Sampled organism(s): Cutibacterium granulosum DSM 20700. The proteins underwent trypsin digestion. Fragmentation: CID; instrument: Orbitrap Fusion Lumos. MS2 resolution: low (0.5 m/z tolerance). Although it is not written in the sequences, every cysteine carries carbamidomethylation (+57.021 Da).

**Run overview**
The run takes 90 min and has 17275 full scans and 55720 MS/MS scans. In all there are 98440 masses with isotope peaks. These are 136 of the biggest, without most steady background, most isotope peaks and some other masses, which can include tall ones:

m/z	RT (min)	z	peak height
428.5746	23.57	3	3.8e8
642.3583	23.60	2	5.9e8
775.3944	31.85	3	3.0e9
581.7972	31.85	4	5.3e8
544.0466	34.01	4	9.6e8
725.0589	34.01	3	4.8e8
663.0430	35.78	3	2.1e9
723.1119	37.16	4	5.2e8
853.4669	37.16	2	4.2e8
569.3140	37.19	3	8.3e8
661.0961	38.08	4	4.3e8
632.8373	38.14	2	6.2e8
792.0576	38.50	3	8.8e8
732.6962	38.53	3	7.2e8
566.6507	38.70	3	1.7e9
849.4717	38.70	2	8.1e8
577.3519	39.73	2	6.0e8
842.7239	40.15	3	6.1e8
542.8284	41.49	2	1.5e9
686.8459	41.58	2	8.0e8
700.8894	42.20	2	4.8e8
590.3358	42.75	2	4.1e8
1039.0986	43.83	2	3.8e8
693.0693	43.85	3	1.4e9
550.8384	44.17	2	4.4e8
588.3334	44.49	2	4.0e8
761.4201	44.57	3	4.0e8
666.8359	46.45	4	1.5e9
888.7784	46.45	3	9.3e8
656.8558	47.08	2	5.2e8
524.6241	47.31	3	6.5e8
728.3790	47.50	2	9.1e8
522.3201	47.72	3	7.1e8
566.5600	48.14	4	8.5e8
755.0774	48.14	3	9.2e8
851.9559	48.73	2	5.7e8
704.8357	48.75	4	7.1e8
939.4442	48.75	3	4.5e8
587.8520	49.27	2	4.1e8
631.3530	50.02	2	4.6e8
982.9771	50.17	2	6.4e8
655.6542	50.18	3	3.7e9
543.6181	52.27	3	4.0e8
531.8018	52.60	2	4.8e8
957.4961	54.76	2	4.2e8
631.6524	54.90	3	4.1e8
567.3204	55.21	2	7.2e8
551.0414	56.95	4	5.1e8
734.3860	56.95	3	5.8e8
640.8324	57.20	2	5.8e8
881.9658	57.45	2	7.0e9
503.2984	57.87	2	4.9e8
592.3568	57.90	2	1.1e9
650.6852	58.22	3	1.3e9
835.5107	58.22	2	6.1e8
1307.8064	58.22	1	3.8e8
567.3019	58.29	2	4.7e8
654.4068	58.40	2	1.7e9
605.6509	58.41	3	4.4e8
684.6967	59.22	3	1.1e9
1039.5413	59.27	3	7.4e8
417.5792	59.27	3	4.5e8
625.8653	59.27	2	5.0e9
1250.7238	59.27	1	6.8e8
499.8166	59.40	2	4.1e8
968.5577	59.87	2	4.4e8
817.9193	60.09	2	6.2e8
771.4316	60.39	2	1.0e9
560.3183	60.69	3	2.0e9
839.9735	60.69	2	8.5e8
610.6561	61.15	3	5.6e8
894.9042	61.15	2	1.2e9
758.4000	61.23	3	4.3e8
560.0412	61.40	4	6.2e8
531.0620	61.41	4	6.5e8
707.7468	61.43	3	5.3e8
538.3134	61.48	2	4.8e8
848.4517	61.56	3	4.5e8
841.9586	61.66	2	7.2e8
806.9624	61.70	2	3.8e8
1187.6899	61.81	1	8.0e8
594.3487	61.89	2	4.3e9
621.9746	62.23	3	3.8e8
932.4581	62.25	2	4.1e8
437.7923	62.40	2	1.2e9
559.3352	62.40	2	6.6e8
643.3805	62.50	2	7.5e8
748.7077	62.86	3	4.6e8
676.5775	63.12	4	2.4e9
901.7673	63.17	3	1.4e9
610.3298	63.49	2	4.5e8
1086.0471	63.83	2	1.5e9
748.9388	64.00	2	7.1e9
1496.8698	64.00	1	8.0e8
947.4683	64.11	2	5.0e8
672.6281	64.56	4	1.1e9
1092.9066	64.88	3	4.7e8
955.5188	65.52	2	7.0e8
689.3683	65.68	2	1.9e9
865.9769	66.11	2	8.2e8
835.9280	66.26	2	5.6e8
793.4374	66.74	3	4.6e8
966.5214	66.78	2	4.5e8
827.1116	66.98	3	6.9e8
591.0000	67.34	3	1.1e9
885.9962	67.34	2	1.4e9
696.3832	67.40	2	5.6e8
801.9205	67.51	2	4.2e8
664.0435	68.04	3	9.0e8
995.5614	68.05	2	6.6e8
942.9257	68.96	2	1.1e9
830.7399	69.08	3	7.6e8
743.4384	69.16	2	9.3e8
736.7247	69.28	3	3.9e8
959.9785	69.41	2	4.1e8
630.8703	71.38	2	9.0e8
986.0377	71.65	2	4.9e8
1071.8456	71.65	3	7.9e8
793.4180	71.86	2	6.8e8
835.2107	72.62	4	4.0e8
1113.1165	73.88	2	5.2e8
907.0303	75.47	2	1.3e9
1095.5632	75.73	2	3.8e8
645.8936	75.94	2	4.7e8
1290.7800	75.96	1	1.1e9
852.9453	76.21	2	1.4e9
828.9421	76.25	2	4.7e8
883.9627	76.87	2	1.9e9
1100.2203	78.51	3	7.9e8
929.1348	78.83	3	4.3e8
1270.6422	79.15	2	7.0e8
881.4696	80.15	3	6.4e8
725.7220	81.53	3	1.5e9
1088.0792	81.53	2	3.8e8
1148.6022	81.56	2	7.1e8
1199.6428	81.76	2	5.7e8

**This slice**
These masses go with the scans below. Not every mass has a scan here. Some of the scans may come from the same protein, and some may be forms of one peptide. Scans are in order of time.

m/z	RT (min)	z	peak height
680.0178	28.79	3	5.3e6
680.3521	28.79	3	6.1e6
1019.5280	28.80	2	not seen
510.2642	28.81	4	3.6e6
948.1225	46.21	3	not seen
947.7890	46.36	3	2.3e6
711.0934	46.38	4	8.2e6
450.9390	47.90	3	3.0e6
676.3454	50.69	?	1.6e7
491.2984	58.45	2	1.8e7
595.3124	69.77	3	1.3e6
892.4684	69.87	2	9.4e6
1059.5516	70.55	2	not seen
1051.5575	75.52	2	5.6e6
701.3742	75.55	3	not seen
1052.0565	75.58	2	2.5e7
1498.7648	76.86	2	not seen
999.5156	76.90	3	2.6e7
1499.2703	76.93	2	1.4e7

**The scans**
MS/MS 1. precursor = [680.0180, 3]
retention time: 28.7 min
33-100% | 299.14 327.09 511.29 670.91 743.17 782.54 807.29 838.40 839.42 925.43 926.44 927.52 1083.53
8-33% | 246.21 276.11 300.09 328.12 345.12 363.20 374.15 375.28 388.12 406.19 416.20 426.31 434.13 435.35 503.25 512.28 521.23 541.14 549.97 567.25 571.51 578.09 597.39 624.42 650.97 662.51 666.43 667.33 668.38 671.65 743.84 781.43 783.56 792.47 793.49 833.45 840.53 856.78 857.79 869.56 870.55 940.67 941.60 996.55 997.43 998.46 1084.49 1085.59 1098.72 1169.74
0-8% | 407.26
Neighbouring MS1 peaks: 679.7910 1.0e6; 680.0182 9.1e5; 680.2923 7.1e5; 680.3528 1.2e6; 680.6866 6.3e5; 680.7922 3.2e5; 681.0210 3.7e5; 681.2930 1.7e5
Leading candidate: YYVKGEISSAASTGLHQAR - 99%
Source protein: 2-oxoisovalerate dehydrogenase (L860_12795, A0A9X5LRG9)
Peak assignments: 246.21 = y2 +AR, 374.15 = y3 +Q, 511.29 = y4 +H, 624.42 = y5 +L, 782.54 = y7 +TG, 869.56 = y8 +S, 435.35 = y8²⁺, 743.17 = y15²⁺, 807.29 = y16²⁺ +K, 856.78 = y17²⁺ +V, 571.51 = y17³⁺, 327.09 = b2 +YY, 426.31 = b3 +V, 1169.74 = b11, 299.14 = a2, 549.97 = b10²⁺ or y11²⁺, 940.67 = y9 or b8, 1098.72 = y11 or b10, 512.28 = y4 13C, 783.56 = y7 13C, 870.55 = y8 13C

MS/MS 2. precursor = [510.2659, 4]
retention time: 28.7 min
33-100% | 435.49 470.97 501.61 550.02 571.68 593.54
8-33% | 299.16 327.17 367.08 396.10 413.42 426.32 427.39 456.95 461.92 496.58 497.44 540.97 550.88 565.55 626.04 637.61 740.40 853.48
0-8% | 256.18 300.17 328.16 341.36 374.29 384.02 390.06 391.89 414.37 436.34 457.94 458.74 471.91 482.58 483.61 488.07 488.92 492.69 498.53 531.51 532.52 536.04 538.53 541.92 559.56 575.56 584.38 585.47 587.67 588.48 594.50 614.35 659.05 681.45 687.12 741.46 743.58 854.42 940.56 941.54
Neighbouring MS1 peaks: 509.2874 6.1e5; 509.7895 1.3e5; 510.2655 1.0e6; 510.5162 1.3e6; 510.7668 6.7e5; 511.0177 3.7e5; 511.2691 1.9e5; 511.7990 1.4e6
The same neutral mass as scan 1, at another charge and at about the same time. The peaks in common include scan 1's b2, b3, y3, y8²⁺ and y17³⁺.
Leading candidate: YYVKGEISSAASTGLHQAR - 99%
Source protein: 2-oxoisovalerate dehydrogenase (L860_12795, A0A9X5LRG9)
Peak assignments: 374.29 = y3 +QAR, 681.45 = y6 +GLH, 435.49 = y8²⁺ +ST, 367.08 = y11³⁺ +SAA, 593.54 = y12²⁺ +S, 396.10 = y12³⁺, 571.68 = y17³⁺, 626.04 = y18³⁺ +Y, 327.17 = b2 +YY, 426.32 = b3 +V, 740.40 = b6 +KGE, 853.48 = b7 +I, 427.39 = b7²⁺, 497.44 = y10-H2O²⁺, 299.16 = a2, 461.92 = y9-H2O²⁺ or b8-H2O²⁺, 470.97 = y9²⁺ or b8²⁺, 540.97 = b10-H2O²⁺ or y11-H2O²⁺, 550.02 = y11²⁺ or b10²⁺, 741.46 = b6 13C, 854.42 = b7 13C

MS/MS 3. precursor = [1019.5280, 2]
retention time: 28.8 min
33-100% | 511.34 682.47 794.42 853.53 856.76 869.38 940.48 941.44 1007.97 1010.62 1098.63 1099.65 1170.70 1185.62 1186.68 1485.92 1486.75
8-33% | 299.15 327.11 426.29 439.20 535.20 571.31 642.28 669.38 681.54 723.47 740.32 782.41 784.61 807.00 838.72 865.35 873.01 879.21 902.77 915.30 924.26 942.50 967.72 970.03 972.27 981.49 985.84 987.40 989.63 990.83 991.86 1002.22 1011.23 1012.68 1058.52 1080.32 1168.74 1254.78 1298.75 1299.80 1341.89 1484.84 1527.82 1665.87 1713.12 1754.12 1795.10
The same neutral mass as scan 2, at another charge and at about the same time. The peaks in common include that scan's b2, b3, b6, b7 and y6.
Leading candidate: YYVKGEISSAASTGLHQAR - 99%
Source protein: 2-oxoisovalerate dehydrogenase (L860_12795, A0A9X5LRG9)
Peak assignments: 511.34 = y4, 681.54 = y6 +GL, 782.41 = y7 +T, 869.38 = y8 +S, 1098.63 = y11 +SAA, 1185.62 = y12 +S, 1298.75 = y13 +I, 1484.84 = y15 +GE, 807.00 = y16²⁺ +K, 856.76 = y17²⁺ +V, 327.11 = b2 +YY, 426.29 = b3 +V, 740.32 = b6 +KGE, 853.53 = b7 +I, 1527.82 = b15, 723.47 = b6-NH3, 299.15 = a2, 940.48 = b8 or y9, 1010.62 = parent-H2O²⁺, 1099.65 = y11 13C, 1299.80 = y13 13C

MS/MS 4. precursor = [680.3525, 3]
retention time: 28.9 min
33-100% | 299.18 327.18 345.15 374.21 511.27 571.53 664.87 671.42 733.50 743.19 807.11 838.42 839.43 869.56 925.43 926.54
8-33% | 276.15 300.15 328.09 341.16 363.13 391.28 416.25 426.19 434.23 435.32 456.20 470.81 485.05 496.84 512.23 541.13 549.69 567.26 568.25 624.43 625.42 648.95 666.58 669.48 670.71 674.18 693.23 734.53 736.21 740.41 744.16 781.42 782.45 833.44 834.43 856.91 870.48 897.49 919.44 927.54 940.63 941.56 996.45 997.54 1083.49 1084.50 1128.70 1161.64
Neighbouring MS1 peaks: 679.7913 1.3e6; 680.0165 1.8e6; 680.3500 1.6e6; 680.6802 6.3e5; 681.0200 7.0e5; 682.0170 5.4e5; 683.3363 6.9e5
Leading candidate: YYVKGEISSAASTGLHQAR via the M+1 peak - 99%
Source protein: 2-oxoisovalerate dehydrogenase (L860_12795, A0A9X5LRG9)
Peak assignments: 374.21 = y3 +QAR, 511.27 = y4 +H, 624.43 = y5 +L, 782.45 = y7 +TG, 869.56 = y8 +S, 435.32 = y8²⁺, 743.19 = y15²⁺, 807.11 = y16²⁺ +K, 571.53 = y17³⁺ +V, 327.18 = b2 +YY, 426.19 = b3 +V, 740.41 = b6 +KGE, 299.18 = a2, 470.81 = y9²⁺ or b8²⁺, 940.63 = y9 or b8, 674.18 = parent-H2O³⁺, 512.23 = y4 13C, 870.48 = y8 13C

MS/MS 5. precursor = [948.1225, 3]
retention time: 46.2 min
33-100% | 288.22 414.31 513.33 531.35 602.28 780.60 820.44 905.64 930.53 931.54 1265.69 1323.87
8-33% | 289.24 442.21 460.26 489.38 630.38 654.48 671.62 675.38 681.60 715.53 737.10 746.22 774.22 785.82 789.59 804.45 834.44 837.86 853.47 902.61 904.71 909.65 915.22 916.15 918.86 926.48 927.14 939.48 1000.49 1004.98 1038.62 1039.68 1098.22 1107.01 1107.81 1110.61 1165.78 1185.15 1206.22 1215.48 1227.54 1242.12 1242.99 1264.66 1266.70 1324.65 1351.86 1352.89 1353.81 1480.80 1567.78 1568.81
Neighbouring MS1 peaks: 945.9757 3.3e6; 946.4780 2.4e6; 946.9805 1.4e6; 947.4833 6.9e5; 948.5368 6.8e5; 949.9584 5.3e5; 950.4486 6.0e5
Leading candidate: VPYGGGVGSPEHHSESPEGFYASVPGLK via the M+1 peak - 99%
Source protein: 2-oxoisovalerate dehydrogenase (L860_12795, A0A9X5LRG9)
Peak assignments: 414.31 = y4, 513.33 = y5 +V, 834.44 = y8 +YAS, 1038.62 = y10 +GF, 1264.66 = y12 +PE, 1351.86 = y13 +S, 1480.80 = y14 +E, 1567.78 = y15 +S, 1107.01 = y21²⁺, 915.22 = y27³⁺, 531.35 = b6, 630.38 = b7 +V, 1000.49 = b11, 681.60 = b14²⁺ +HHS, 746.22 = b15²⁺ +E, 789.59 = b16²⁺ +S, 837.86 = b17²⁺ +P, 902.61 = b18²⁺ +E, 602.28 = b18³⁺, 654.48 = y7-NH3, 737.10 = b15-H2O²⁺, 780.60 = b16-H2O²⁺, 1039.68 = y10 13C, 1568.81 = y15 13C

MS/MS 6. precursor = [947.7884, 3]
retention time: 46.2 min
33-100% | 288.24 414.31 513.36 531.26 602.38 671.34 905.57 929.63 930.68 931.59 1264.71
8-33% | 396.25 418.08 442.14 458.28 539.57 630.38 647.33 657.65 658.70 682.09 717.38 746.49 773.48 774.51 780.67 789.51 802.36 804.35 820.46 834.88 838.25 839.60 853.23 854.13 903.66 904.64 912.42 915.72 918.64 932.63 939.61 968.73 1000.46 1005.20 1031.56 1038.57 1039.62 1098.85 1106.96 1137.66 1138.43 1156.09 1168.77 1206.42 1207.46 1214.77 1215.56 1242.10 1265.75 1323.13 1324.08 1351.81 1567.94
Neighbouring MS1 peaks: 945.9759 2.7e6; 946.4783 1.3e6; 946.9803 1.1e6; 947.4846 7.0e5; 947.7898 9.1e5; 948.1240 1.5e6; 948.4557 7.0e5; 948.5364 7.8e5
Leading candidate: VPYGGGVGSPEHHSESPEGFYASVPGLK - 99%
Source protein: 2-oxoisovalerate dehydrogenase (L860_12795, A0A9X5LRG9)
Peak assignments: 414.31 = y4, 513.36 = y5 +V, 671.34 = y7 +AS, 1038.57 = y10 +GFY, 1264.71 = y12 +PE, 1351.81 = y13 +S, 853.23 = y16²⁺ +HSE, 1106.96 = y21²⁺, 1323.13 = y26²⁺, 531.26 = b6, 630.38 = b7 +V, 1000.46 = b11, 1137.66 = b12 +H, 789.51 = b16²⁺, 838.25 = b17²⁺ +P, 930.68 = b19²⁺ +EG, 1214.77 = b24²⁺, 396.25 = y4-H2O, 912.42 = y17-H2O²⁺, 602.38 = a7 or b18³⁺, 1156.09 = y22²⁺ or b23-H2O²⁺, 1039.62 = y10 13C, 1265.75 = y12 13C

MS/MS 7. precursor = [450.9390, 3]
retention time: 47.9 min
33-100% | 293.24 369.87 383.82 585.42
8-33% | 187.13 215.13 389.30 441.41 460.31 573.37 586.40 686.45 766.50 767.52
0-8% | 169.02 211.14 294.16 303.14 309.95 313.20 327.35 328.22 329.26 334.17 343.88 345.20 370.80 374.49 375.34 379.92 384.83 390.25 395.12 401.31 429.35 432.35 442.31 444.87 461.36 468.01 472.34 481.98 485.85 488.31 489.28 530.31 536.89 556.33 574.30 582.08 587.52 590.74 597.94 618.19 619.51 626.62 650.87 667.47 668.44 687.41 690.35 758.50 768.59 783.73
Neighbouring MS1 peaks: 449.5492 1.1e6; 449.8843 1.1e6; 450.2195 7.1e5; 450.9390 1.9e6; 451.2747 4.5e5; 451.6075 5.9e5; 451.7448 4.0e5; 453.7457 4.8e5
Leading candidate: VGGRWPLPVTIR - 99%
Source protein: 2-oxoisovalerate dehydrogenase (L860_12795, A0A9X5LRG9)
Peak assignments: 389.30 = y3 +TIR, 488.31 = y4 +V, 585.42 = y5 +P, 293.24 = y5²⁺, 597.94 = y10²⁺, 626.62 = y11²⁺ +G, 556.33 = b5, 327.35 = b6²⁺ +P, 766.50 = b7 +L, 383.82 = b7²⁺, 432.35 = b8²⁺ +P, 481.98 = b9²⁺ +V, 390.25 = y3 13C, 489.28 = y4 13C, 586.40 = y5 13C, 767.52 = b7 13C

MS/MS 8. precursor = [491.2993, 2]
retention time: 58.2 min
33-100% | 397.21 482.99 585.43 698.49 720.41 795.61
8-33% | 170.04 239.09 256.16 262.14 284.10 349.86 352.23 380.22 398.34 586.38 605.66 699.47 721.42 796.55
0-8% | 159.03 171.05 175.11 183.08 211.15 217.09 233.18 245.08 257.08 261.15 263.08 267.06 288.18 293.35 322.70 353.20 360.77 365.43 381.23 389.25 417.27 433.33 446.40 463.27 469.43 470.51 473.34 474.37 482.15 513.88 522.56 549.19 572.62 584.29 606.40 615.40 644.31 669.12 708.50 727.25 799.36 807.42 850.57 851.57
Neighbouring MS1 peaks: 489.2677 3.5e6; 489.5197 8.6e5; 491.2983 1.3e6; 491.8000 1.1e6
Relative to scan 7, the neutral mass is about 369.21 Da lighter. The peaks in common include scan 7's y3 and y5. Moved by the same mass: scan 7's b7 to 397.21 (b3 here).
Leading candidate: WPLPVTIR - 95%
Source protein: 2-oxoisovalerate dehydrogenase (L860_12795, A0A9X5LRG9)
Peak assignments: 175.11 = y1 +R, 288.18 = y2 +I, 389.25 = y3 +T, 585.43 = y5 +PV, 698.49 = y6 +L, 349.86 = y6²⁺, 795.61 = y7 +P, 284.10 = b2 +WP, 397.21 = b3 +L, 807.42 = b7, 380.22 = b3-NH3, 256.16 = a2, 381.23 = b3-NH3 13C, 586.38 = y5 13C, 699.47 = y6 13C, 796.55 = y7 13C

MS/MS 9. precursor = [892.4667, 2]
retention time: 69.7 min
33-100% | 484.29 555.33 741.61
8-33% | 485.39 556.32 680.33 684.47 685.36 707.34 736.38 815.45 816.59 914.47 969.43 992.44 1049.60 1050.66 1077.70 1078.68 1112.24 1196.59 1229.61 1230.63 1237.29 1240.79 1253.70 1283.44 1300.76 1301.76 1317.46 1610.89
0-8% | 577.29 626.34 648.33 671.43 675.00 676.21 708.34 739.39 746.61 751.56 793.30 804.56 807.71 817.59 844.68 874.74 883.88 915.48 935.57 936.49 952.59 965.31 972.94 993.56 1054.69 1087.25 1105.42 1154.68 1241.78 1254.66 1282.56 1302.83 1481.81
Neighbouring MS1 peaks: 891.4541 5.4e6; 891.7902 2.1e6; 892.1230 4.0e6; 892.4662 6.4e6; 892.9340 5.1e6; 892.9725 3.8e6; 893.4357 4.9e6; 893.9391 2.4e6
Leading candidate: LTESLYYVMEAPVLR - 99%
Source protein: 2-oxoisovalerate dehydrogenase (L860_12795, A0A9X5LRG9)
Peak assignments: 484.29 = y4, 555.33 = y5 +A, 684.47 = y6 +E, 815.45 = y7 +M, 914.47 = y8 +V, 1077.70 = y9 +Y, 1240.79 = y10 +Y, 707.34 = b6, 969.43 = b8 +YV, 1229.61 = b10 +ME, 1300.76 = b11 +A, 1282.56 = b11-H2O, 485.39 = y4 13C, 556.32 = y5 13C, 915.48 = y8 13C, 1078.68 = y9 13C, 1241.78 = y10 13C, 1301.76 = b11 13C

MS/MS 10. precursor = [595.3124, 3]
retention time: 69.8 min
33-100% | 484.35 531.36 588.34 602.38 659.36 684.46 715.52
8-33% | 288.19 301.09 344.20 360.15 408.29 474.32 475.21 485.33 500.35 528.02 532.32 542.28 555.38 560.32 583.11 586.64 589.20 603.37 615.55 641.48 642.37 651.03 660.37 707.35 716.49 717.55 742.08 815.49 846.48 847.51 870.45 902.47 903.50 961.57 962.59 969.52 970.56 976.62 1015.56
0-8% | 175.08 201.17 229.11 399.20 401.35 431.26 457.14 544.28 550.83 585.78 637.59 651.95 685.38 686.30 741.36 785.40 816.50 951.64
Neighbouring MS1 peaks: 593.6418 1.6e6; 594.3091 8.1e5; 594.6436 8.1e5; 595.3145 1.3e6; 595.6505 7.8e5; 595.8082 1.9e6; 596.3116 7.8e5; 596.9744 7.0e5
Same neutral mass as scan 9, in a different charge state and at about the same time. Recurring here: that scan's b6, b8, y4, y5, y6 and y7.
Leading candidate: LTESLYYVMEAPVLR - 90%
Source protein: 2-oxoisovalerate dehydrogenase (L860_12795, A0A9X5LRG9)
Peak assignments: 175.08 = y1 +R, 288.19 = y2 +L, 484.35 = y4 +PV, 555.38 = y5 +A, 684.46 = y6 +E, 815.49 = y7 +M, 408.29 = y7²⁺, 785.40 = y13²⁺, 344.20 = b3 +LTE, 431.26 = b4 +S, 544.28 = b5 +L, 707.35 = b6 +Y, 870.45 = b7 +Y, 969.52 = b8 +V, 550.83 = b9²⁺ +M, 615.55 = b10²⁺ +E, 651.03 = b11²⁺ +A, 399.20 = y7-H2O²⁺, 685.38 = y6 13C, 816.50 = y7 13C, 970.56 = b8 13C

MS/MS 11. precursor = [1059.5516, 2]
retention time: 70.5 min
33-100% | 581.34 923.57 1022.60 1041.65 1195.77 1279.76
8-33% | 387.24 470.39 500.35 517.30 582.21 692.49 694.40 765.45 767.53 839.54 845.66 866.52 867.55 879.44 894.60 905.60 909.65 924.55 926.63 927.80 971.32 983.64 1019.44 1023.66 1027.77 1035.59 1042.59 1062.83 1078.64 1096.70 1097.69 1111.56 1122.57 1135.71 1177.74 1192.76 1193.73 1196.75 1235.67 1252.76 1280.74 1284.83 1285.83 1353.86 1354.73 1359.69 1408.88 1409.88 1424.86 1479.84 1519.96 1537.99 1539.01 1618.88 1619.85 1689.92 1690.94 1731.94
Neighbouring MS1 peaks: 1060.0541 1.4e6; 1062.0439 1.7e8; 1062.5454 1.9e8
Leading candidate: VIDTPLAESGIVGTAIGM[Oxidation]AMR - 55%; else VIDTPLAESGIVGTAIGMAM[Oxidation]R - 45%
The peaks do not settle the modification site.
Source protein: 2-oxoisovalerate dehydrogenase (L860_12795, A0A9X5LRG9)
Peak assignments, taking the likeliest candidate: 581.34 = y5, 694.40 = y6 +I, 765.45 = y7 +A, 866.52 = y8 +T, 923.57 = y9 +G, 1022.60 = y10 +V, 1135.71 = y11 +I, 1192.76 = y12 +G, 1279.76 = y13 +S, 1408.88 = y14 +E, 1479.84 = y15 +A, 1689.92 = y17 +PL, 845.66 = y17²⁺, 839.54 = b8, 926.63 = b9 +S, 983.64 = b10 +G, 1096.70 = b11 +I, 1195.77 = b12 +V, 1252.76 = b13 +G, 1353.86 = b14 +T, 1424.86 = b15 +A, 1537.99 = b16 +I, 692.49 = b7-H2O, 1078.64 = b11-H2O, 1177.74 = b12-H2O, 1519.96 = b16-H2O, 582.21 = y5 13C, 867.55 = y8 13C, 924.55 = y9 13C, 1023.66 = y10 13C, 1097.69 = b11 13C, 1193.73 = y12 13C, 1196.75 = b12 13C, 1280.74 = y13 13C, 1354.73 = b14 13C, 1409.88 = y14 13C, 1539.01 = b16 13C, 1690.94 = y17 13C

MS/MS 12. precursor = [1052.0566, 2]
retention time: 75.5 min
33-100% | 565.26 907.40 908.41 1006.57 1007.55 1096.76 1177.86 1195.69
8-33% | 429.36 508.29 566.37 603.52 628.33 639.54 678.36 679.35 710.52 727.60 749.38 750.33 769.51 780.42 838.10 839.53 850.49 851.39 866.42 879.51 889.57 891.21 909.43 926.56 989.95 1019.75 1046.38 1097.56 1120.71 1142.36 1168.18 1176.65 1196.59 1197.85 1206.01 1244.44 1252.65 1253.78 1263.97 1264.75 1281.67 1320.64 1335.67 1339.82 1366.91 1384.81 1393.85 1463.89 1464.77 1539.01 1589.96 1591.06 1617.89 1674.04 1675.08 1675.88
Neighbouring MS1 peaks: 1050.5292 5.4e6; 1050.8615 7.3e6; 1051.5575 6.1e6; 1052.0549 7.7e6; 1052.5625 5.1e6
Leading candidate: VIDTPLAESGIVGTAIGMAMR via the M+1 peak - 99%
Source protein: 2-oxoisovalerate dehydrogenase (L860_12795, A0A9X5LRG9)
Peak assignments: 565.26 = y5, 678.36 = y6 +I, 749.38 = y7 +A, 850.49 = y8 +T, 907.40 = y9 +G, 1006.57 = y10 +V, 1176.65 = y12 +GI, 1463.89 = y15 +AES, 1674.04 = y17 +PL, 429.36 = b4, 639.54 = b6 +PL, 710.52 = b7 +A, 839.53 = b8 +E, 926.56 = b9 +S, 1096.76 = b11 +GI, 1195.69 = b12 +V, 1252.65 = b13 +G, 1335.67 = b14-H2O, 508.29 = y4 or b5-H2O, 566.37 = y5 13C, 750.33 = y7 13C, 908.41 = y9 13C, 1007.55 = y10 13C, 1097.56 = b11 13C, 1196.59 = b12 13C, 1464.77 = y15 13C, 1675.08 = y17 13C

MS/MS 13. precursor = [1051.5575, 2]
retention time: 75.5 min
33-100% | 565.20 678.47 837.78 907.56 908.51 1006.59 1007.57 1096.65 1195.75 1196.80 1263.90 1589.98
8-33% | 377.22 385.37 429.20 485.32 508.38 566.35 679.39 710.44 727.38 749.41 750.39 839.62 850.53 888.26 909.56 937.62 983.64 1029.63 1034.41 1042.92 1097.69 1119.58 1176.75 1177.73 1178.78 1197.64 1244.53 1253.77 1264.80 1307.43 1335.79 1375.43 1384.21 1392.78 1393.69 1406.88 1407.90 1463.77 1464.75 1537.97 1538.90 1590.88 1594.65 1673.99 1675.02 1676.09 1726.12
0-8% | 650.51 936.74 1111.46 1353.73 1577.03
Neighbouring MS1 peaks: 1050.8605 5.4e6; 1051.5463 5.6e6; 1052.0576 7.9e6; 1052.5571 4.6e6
Leading candidate: VIDTPLAESGIVGTAIGMAMR - 99%
Source protein: 2-oxoisovalerate dehydrogenase (L860_12795, A0A9X5LRG9)
Peak assignments: 377.22 = y3 +AMR, 565.20 = y5 +GM, 678.47 = y6 +I, 749.41 = y7 +A, 850.53 = y8 +T, 907.56 = y9 +G, 1006.59 = y10 +V, 1119.58 = y11 +I, 1176.75 = y12 +G, 1263.90 = y13 +S, 1392.78 = y14 +E, 1463.77 = y15 +A, 1673.99 = y17 +PL, 837.78 = y17²⁺, 888.26 = y18²⁺ +T, 429.20 = b4, 710.44 = b7 +PLA, 839.62 = b8 +E, 983.64 = b10 +SG, 1096.65 = b11 +I, 1195.75 = b12 +V, 1353.73 = b14 +GT, 1537.97 = b16 +AI, 1726.12 = b18 +GM, 936.74 = y19-H2O²⁺, 1177.73 = b12-H2O, 1335.79 = b14-H2O, 1406.88 = b15-H2O, 508.38 = b5-H2O or y4, 1042.92 = parent-H2O²⁺, 566.35 = y5 13C, 679.39 = y6 13C, 908.51 = y9 13C, 1007.57 = y10 13C, 1097.69 = b11 13C, 1178.78 = b12-H2O 13C, 1196.80 = b12 13C, 1264.80 = y13 13C, 1393.69 = y14 13C, 1464.75 = y15 13C, 1538.90 = b16 13C, 1675.02 = y17 13C

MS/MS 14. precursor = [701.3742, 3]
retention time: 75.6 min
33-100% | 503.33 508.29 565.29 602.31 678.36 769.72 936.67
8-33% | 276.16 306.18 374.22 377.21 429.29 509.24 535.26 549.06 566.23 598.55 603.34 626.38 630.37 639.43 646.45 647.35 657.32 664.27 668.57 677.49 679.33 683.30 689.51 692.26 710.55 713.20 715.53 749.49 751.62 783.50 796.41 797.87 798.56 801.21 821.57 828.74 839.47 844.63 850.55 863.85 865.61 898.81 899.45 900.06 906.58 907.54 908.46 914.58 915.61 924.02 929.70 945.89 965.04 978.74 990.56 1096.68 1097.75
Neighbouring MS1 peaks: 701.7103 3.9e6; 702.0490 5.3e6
The same neutral mass as scan 13, at another charge and at about the same time. The peaks in common include that scan's b8, b11, y3, y5, y6, y7, y8 and y9.
Leading candidate: VIDTPLAESGIVGTAIGMAMR - 99%
Source protein: 2-oxoisovalerate dehydrogenase (L860_12795, A0A9X5LRG9)
Peak assignments: 306.18 = y2 +MR, 377.21 = y3 +A, 508.29 = y4 +M, 565.29 = y5 +G, 678.36 = y6 +I, 749.49 = y7 +A, 850.55 = y8 +T, 907.54 = y9 +G, 429.29 = b4, 639.43 = b6 +PL, 839.47 = b8 +AE, 1096.68 = b11 +SGI, 549.06 = b11²⁺, 598.55 = b12²⁺ +V, 677.49 = b14²⁺ +GT, 713.20 = b15²⁺ +A, 769.72 = b16²⁺ +I, 797.87 = b17²⁺ +G, 899.45 = b19²⁺ +MA, 936.67 = y19-H2O²⁺, 668.57 = b14-H2O²⁺, 509.24 = y4 13C, 566.23 = y5 13C, 679.33 = y6 13C, 1097.75 = b11 13C

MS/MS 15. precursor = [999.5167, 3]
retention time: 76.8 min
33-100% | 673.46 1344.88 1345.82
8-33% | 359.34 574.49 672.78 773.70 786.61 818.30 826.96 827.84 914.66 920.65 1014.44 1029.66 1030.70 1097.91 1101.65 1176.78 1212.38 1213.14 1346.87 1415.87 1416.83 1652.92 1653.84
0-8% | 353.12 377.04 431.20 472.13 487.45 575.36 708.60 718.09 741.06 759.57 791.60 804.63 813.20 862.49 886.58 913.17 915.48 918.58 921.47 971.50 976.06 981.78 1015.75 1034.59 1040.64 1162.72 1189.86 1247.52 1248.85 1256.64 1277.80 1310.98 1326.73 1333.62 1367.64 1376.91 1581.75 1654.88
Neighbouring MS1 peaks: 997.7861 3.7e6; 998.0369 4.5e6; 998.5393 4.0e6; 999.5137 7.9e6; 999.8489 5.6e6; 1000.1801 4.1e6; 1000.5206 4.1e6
Leading candidate: GYRPVAELQFDGFTAPAFDQIVSQLAR - 99%
Source protein: 2-oxoisovalerate dehydrogenase (L860_12795, A0A9X5LRG9)
Peak assignments: 359.34 = y3 +LAR, 487.45 = y4 +Q, 574.49 = y5 +S, 673.46 = y6 +V, 786.61 = y7 +I, 914.66 = y8 +Q, 1029.66 = y9 +D, 1176.78 = y10 +F, 1344.88 = y12 +PA, 1415.87 = y13 +A, 708.60 = y13²⁺, 918.58 = y17²⁺, 886.58 = b8, 1333.62 = b12, 741.06 = b13²⁺ +F, 1581.75 = b14 +T, 791.60 = b14²⁺, 1652.92 = b15 +A, 826.96 = b15²⁺, 1162.72 = b21²⁺, 1212.38 = b22²⁺ +V, 1326.73 = y12-H2O, 818.30 = b15-H2O²⁺, 575.36 = y5 13C, 915.48 = y8 13C, 1345.82 = y12 13C, 1653.84 = b15 13C

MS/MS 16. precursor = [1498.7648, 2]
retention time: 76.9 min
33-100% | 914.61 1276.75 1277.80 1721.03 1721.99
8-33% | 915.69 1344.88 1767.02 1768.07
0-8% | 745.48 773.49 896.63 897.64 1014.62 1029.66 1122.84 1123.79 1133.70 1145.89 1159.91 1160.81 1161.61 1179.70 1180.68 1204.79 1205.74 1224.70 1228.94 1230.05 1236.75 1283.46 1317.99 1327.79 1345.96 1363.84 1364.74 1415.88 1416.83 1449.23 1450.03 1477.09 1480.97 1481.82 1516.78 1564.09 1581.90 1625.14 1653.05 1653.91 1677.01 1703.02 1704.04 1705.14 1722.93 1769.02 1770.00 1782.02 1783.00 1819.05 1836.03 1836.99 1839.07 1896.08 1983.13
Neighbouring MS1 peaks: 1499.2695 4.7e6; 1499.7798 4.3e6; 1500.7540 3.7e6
Same neutral mass as scan 15, at another charge and at about the same time. Shared peaks include scan 15's b14, b15, y8, y9, y12 and y13.
Leading candidate: GYRPVAELQFDGFTAPAFDQIVSQLAR - 90%
Source protein: 2-oxoisovalerate dehydrogenase (L860_12795, A0A9X5LRG9)
Peak assignments: 914.61 = y8, 1029.66 = y9 +D, 1344.88 = y12 +PAF, 1415.88 = y13 +A, 1721.03 = y16 +GFT, 1836.03 = y17 +D, 1983.13 = y18 +F, 773.49 = b7, 1014.62 = b9 +LQ, 1276.75 = b11 +FD, 1480.97 = b13 +GF, 1581.90 = b14 +T, 1653.05 = b15 +A, 896.63 = y8-H2O, 897.64 = y8-NH3, 1327.79 = y12-NH3, 1703.02 = y16-H2O, 1819.05 = y17-NH3, 745.48 = a7, 1133.70 = a10, 915.69 = y8 13C, 1277.80 = b11 13C, 1345.96 = y12 13C, 1416.83 = y13 13C, 1481.82 = b13 13C, 1653.91 = b15 13C, 1721.99 = y16 13C

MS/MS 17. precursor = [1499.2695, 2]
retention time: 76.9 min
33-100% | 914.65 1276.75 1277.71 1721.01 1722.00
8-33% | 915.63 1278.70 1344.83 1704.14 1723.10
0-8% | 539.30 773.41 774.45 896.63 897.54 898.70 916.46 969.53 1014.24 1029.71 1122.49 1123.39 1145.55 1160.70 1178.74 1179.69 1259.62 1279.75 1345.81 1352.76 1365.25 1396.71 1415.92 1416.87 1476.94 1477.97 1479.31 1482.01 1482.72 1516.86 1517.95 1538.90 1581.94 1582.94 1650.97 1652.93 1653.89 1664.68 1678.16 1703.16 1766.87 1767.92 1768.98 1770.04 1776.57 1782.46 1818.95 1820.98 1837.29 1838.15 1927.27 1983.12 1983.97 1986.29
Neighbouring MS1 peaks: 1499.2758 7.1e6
Leading candidate: GYRPVAELQFDGFTAPAFDQIVSQLAR via the M+1 peak - 80%; else something unlisted - 20%
Source protein: 2-oxoisovalerate dehydrogenase (L860_12795, A0A9X5LRG9), if the peptide is right
Peak assignments: 914.65 = y8, 1029.71 = y9 +D, 1344.83 = y12 +PAF, 1415.92 = y13 +A, 1516.86 = y14 +T, 1721.01 = y16 +GF, 1983.12 = y18 +FD, 773.41 = b7, 1276.75 = b11, 1581.94 = b14 +GFT, 1652.93 = b15 +A, 1820.98 = b17 +PA, 896.63 = y8-H2O, 897.54 = y8-NH3, 1818.95 = y17-NH3, 1259.62 = b11-NH3, 898.70 = y8-NH3 13C, 915.63 = y8 13C, 1277.71 = b11 13C, 1345.81 = y12 13C, 1416.87 = y13 13C, 1517.95 = y14 13C, 1582.94 = b14 13C, 1722.00 = y16 13C, 1983.97 = y18 13C

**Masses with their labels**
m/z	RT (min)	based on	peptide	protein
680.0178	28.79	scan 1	YYVKGEISSAASTGLHQAR	2-oxoisovalerate dehydrogenase (A0A9X5LRG9)
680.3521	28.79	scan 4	YYVKGEISSAASTGLHQAR via the M+1 peak	2-oxoisovalerate dehydrogenase (A0A9X5LRG9)
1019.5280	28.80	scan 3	YYVKGEISSAASTGLHQAR	2-oxoisovalerate dehydrogenase (A0A9X5LRG9)
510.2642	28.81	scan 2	YYVKGEISSAASTGLHQAR	2-oxoisovalerate dehydrogenase (A0A9X5LRG9)
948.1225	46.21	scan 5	VPYGGGVGSPEHHSESPEGFYASVPGLK via the M+1 peak	2-oxoisovalerate dehydrogenase (A0A9X5LRG9)
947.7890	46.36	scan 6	VPYGGGVGSPEHHSESPEGFYASVPGLK	2-oxoisovalerate dehydrogenase (A0A9X5LRG9)
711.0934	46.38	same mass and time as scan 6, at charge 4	VPYGGGVGSPEHHSESPEGFYASVPGLK	2-oxoisovalerate dehydrogenase (A0A9X5LRG9)
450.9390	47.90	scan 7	VGGRWPLPVTIR	2-oxoisovalerate dehydrogenase (A0A9X5LRG9)
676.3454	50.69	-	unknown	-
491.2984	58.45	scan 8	WPLPVTIR	2-oxoisovalerate dehydrogenase (A0A9X5LRG9)
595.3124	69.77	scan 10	LTESLYYVMEAPVLR	2-oxoisovalerate dehydrogenase (A0A9X5LRG9)
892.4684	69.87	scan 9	LTESLYYVMEAPVLR	2-oxoisovalerate dehydrogenase (A0A9X5LRG9)
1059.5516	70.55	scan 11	VIDTPLAESGIVGTAIGM[Oxidation]AMR (site uncertain)	2-oxoisovalerate dehydrogenase (A0A9X5LRG9)
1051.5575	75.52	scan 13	VIDTPLAESGIVGTAIGMAMR	2-oxoisovalerate dehydrogenase (A0A9X5LRG9)
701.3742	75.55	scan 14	VIDTPLAESGIVGTAIGMAMR	2-oxoisovalerate dehydrogenase (A0A9X5LRG9)
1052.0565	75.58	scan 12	VIDTPLAESGIVGTAIGMAMR via the M+1 peak	2-oxoisovalerate dehydrogenase (A0A9X5LRG9)
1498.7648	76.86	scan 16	GYRPVAELQFDGFTAPAFDQIVSQLAR	2-oxoisovalerate dehydrogenase (A0A9X5LRG9)
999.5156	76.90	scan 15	GYRPVAELQFDGFTAPAFDQIVSQLAR	2-oxoisovalerate dehydrogenase (A0A9X5LRG9)
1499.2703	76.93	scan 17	GYRPVAELQFDGFTAPAFDQIVSQLAR via the M+1 peak (uncertain)	2-oxoisovalerate dehydrogenase (A0A9X5LRG9), if the peptide is right

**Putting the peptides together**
- Scans 1, 2, 3, 4, 5, 6, 7, 8, 9, 10, 11, 12, 13, 14, 15 and 16: 7 peptides of 2-oxoisovalerate dehydrogenase (L860_12795, A0A9X5LRG9). These scans cover residues 58-105, 110-149, 182-200 and 280-294 of its 328 residues. Scan 17 may belong here too.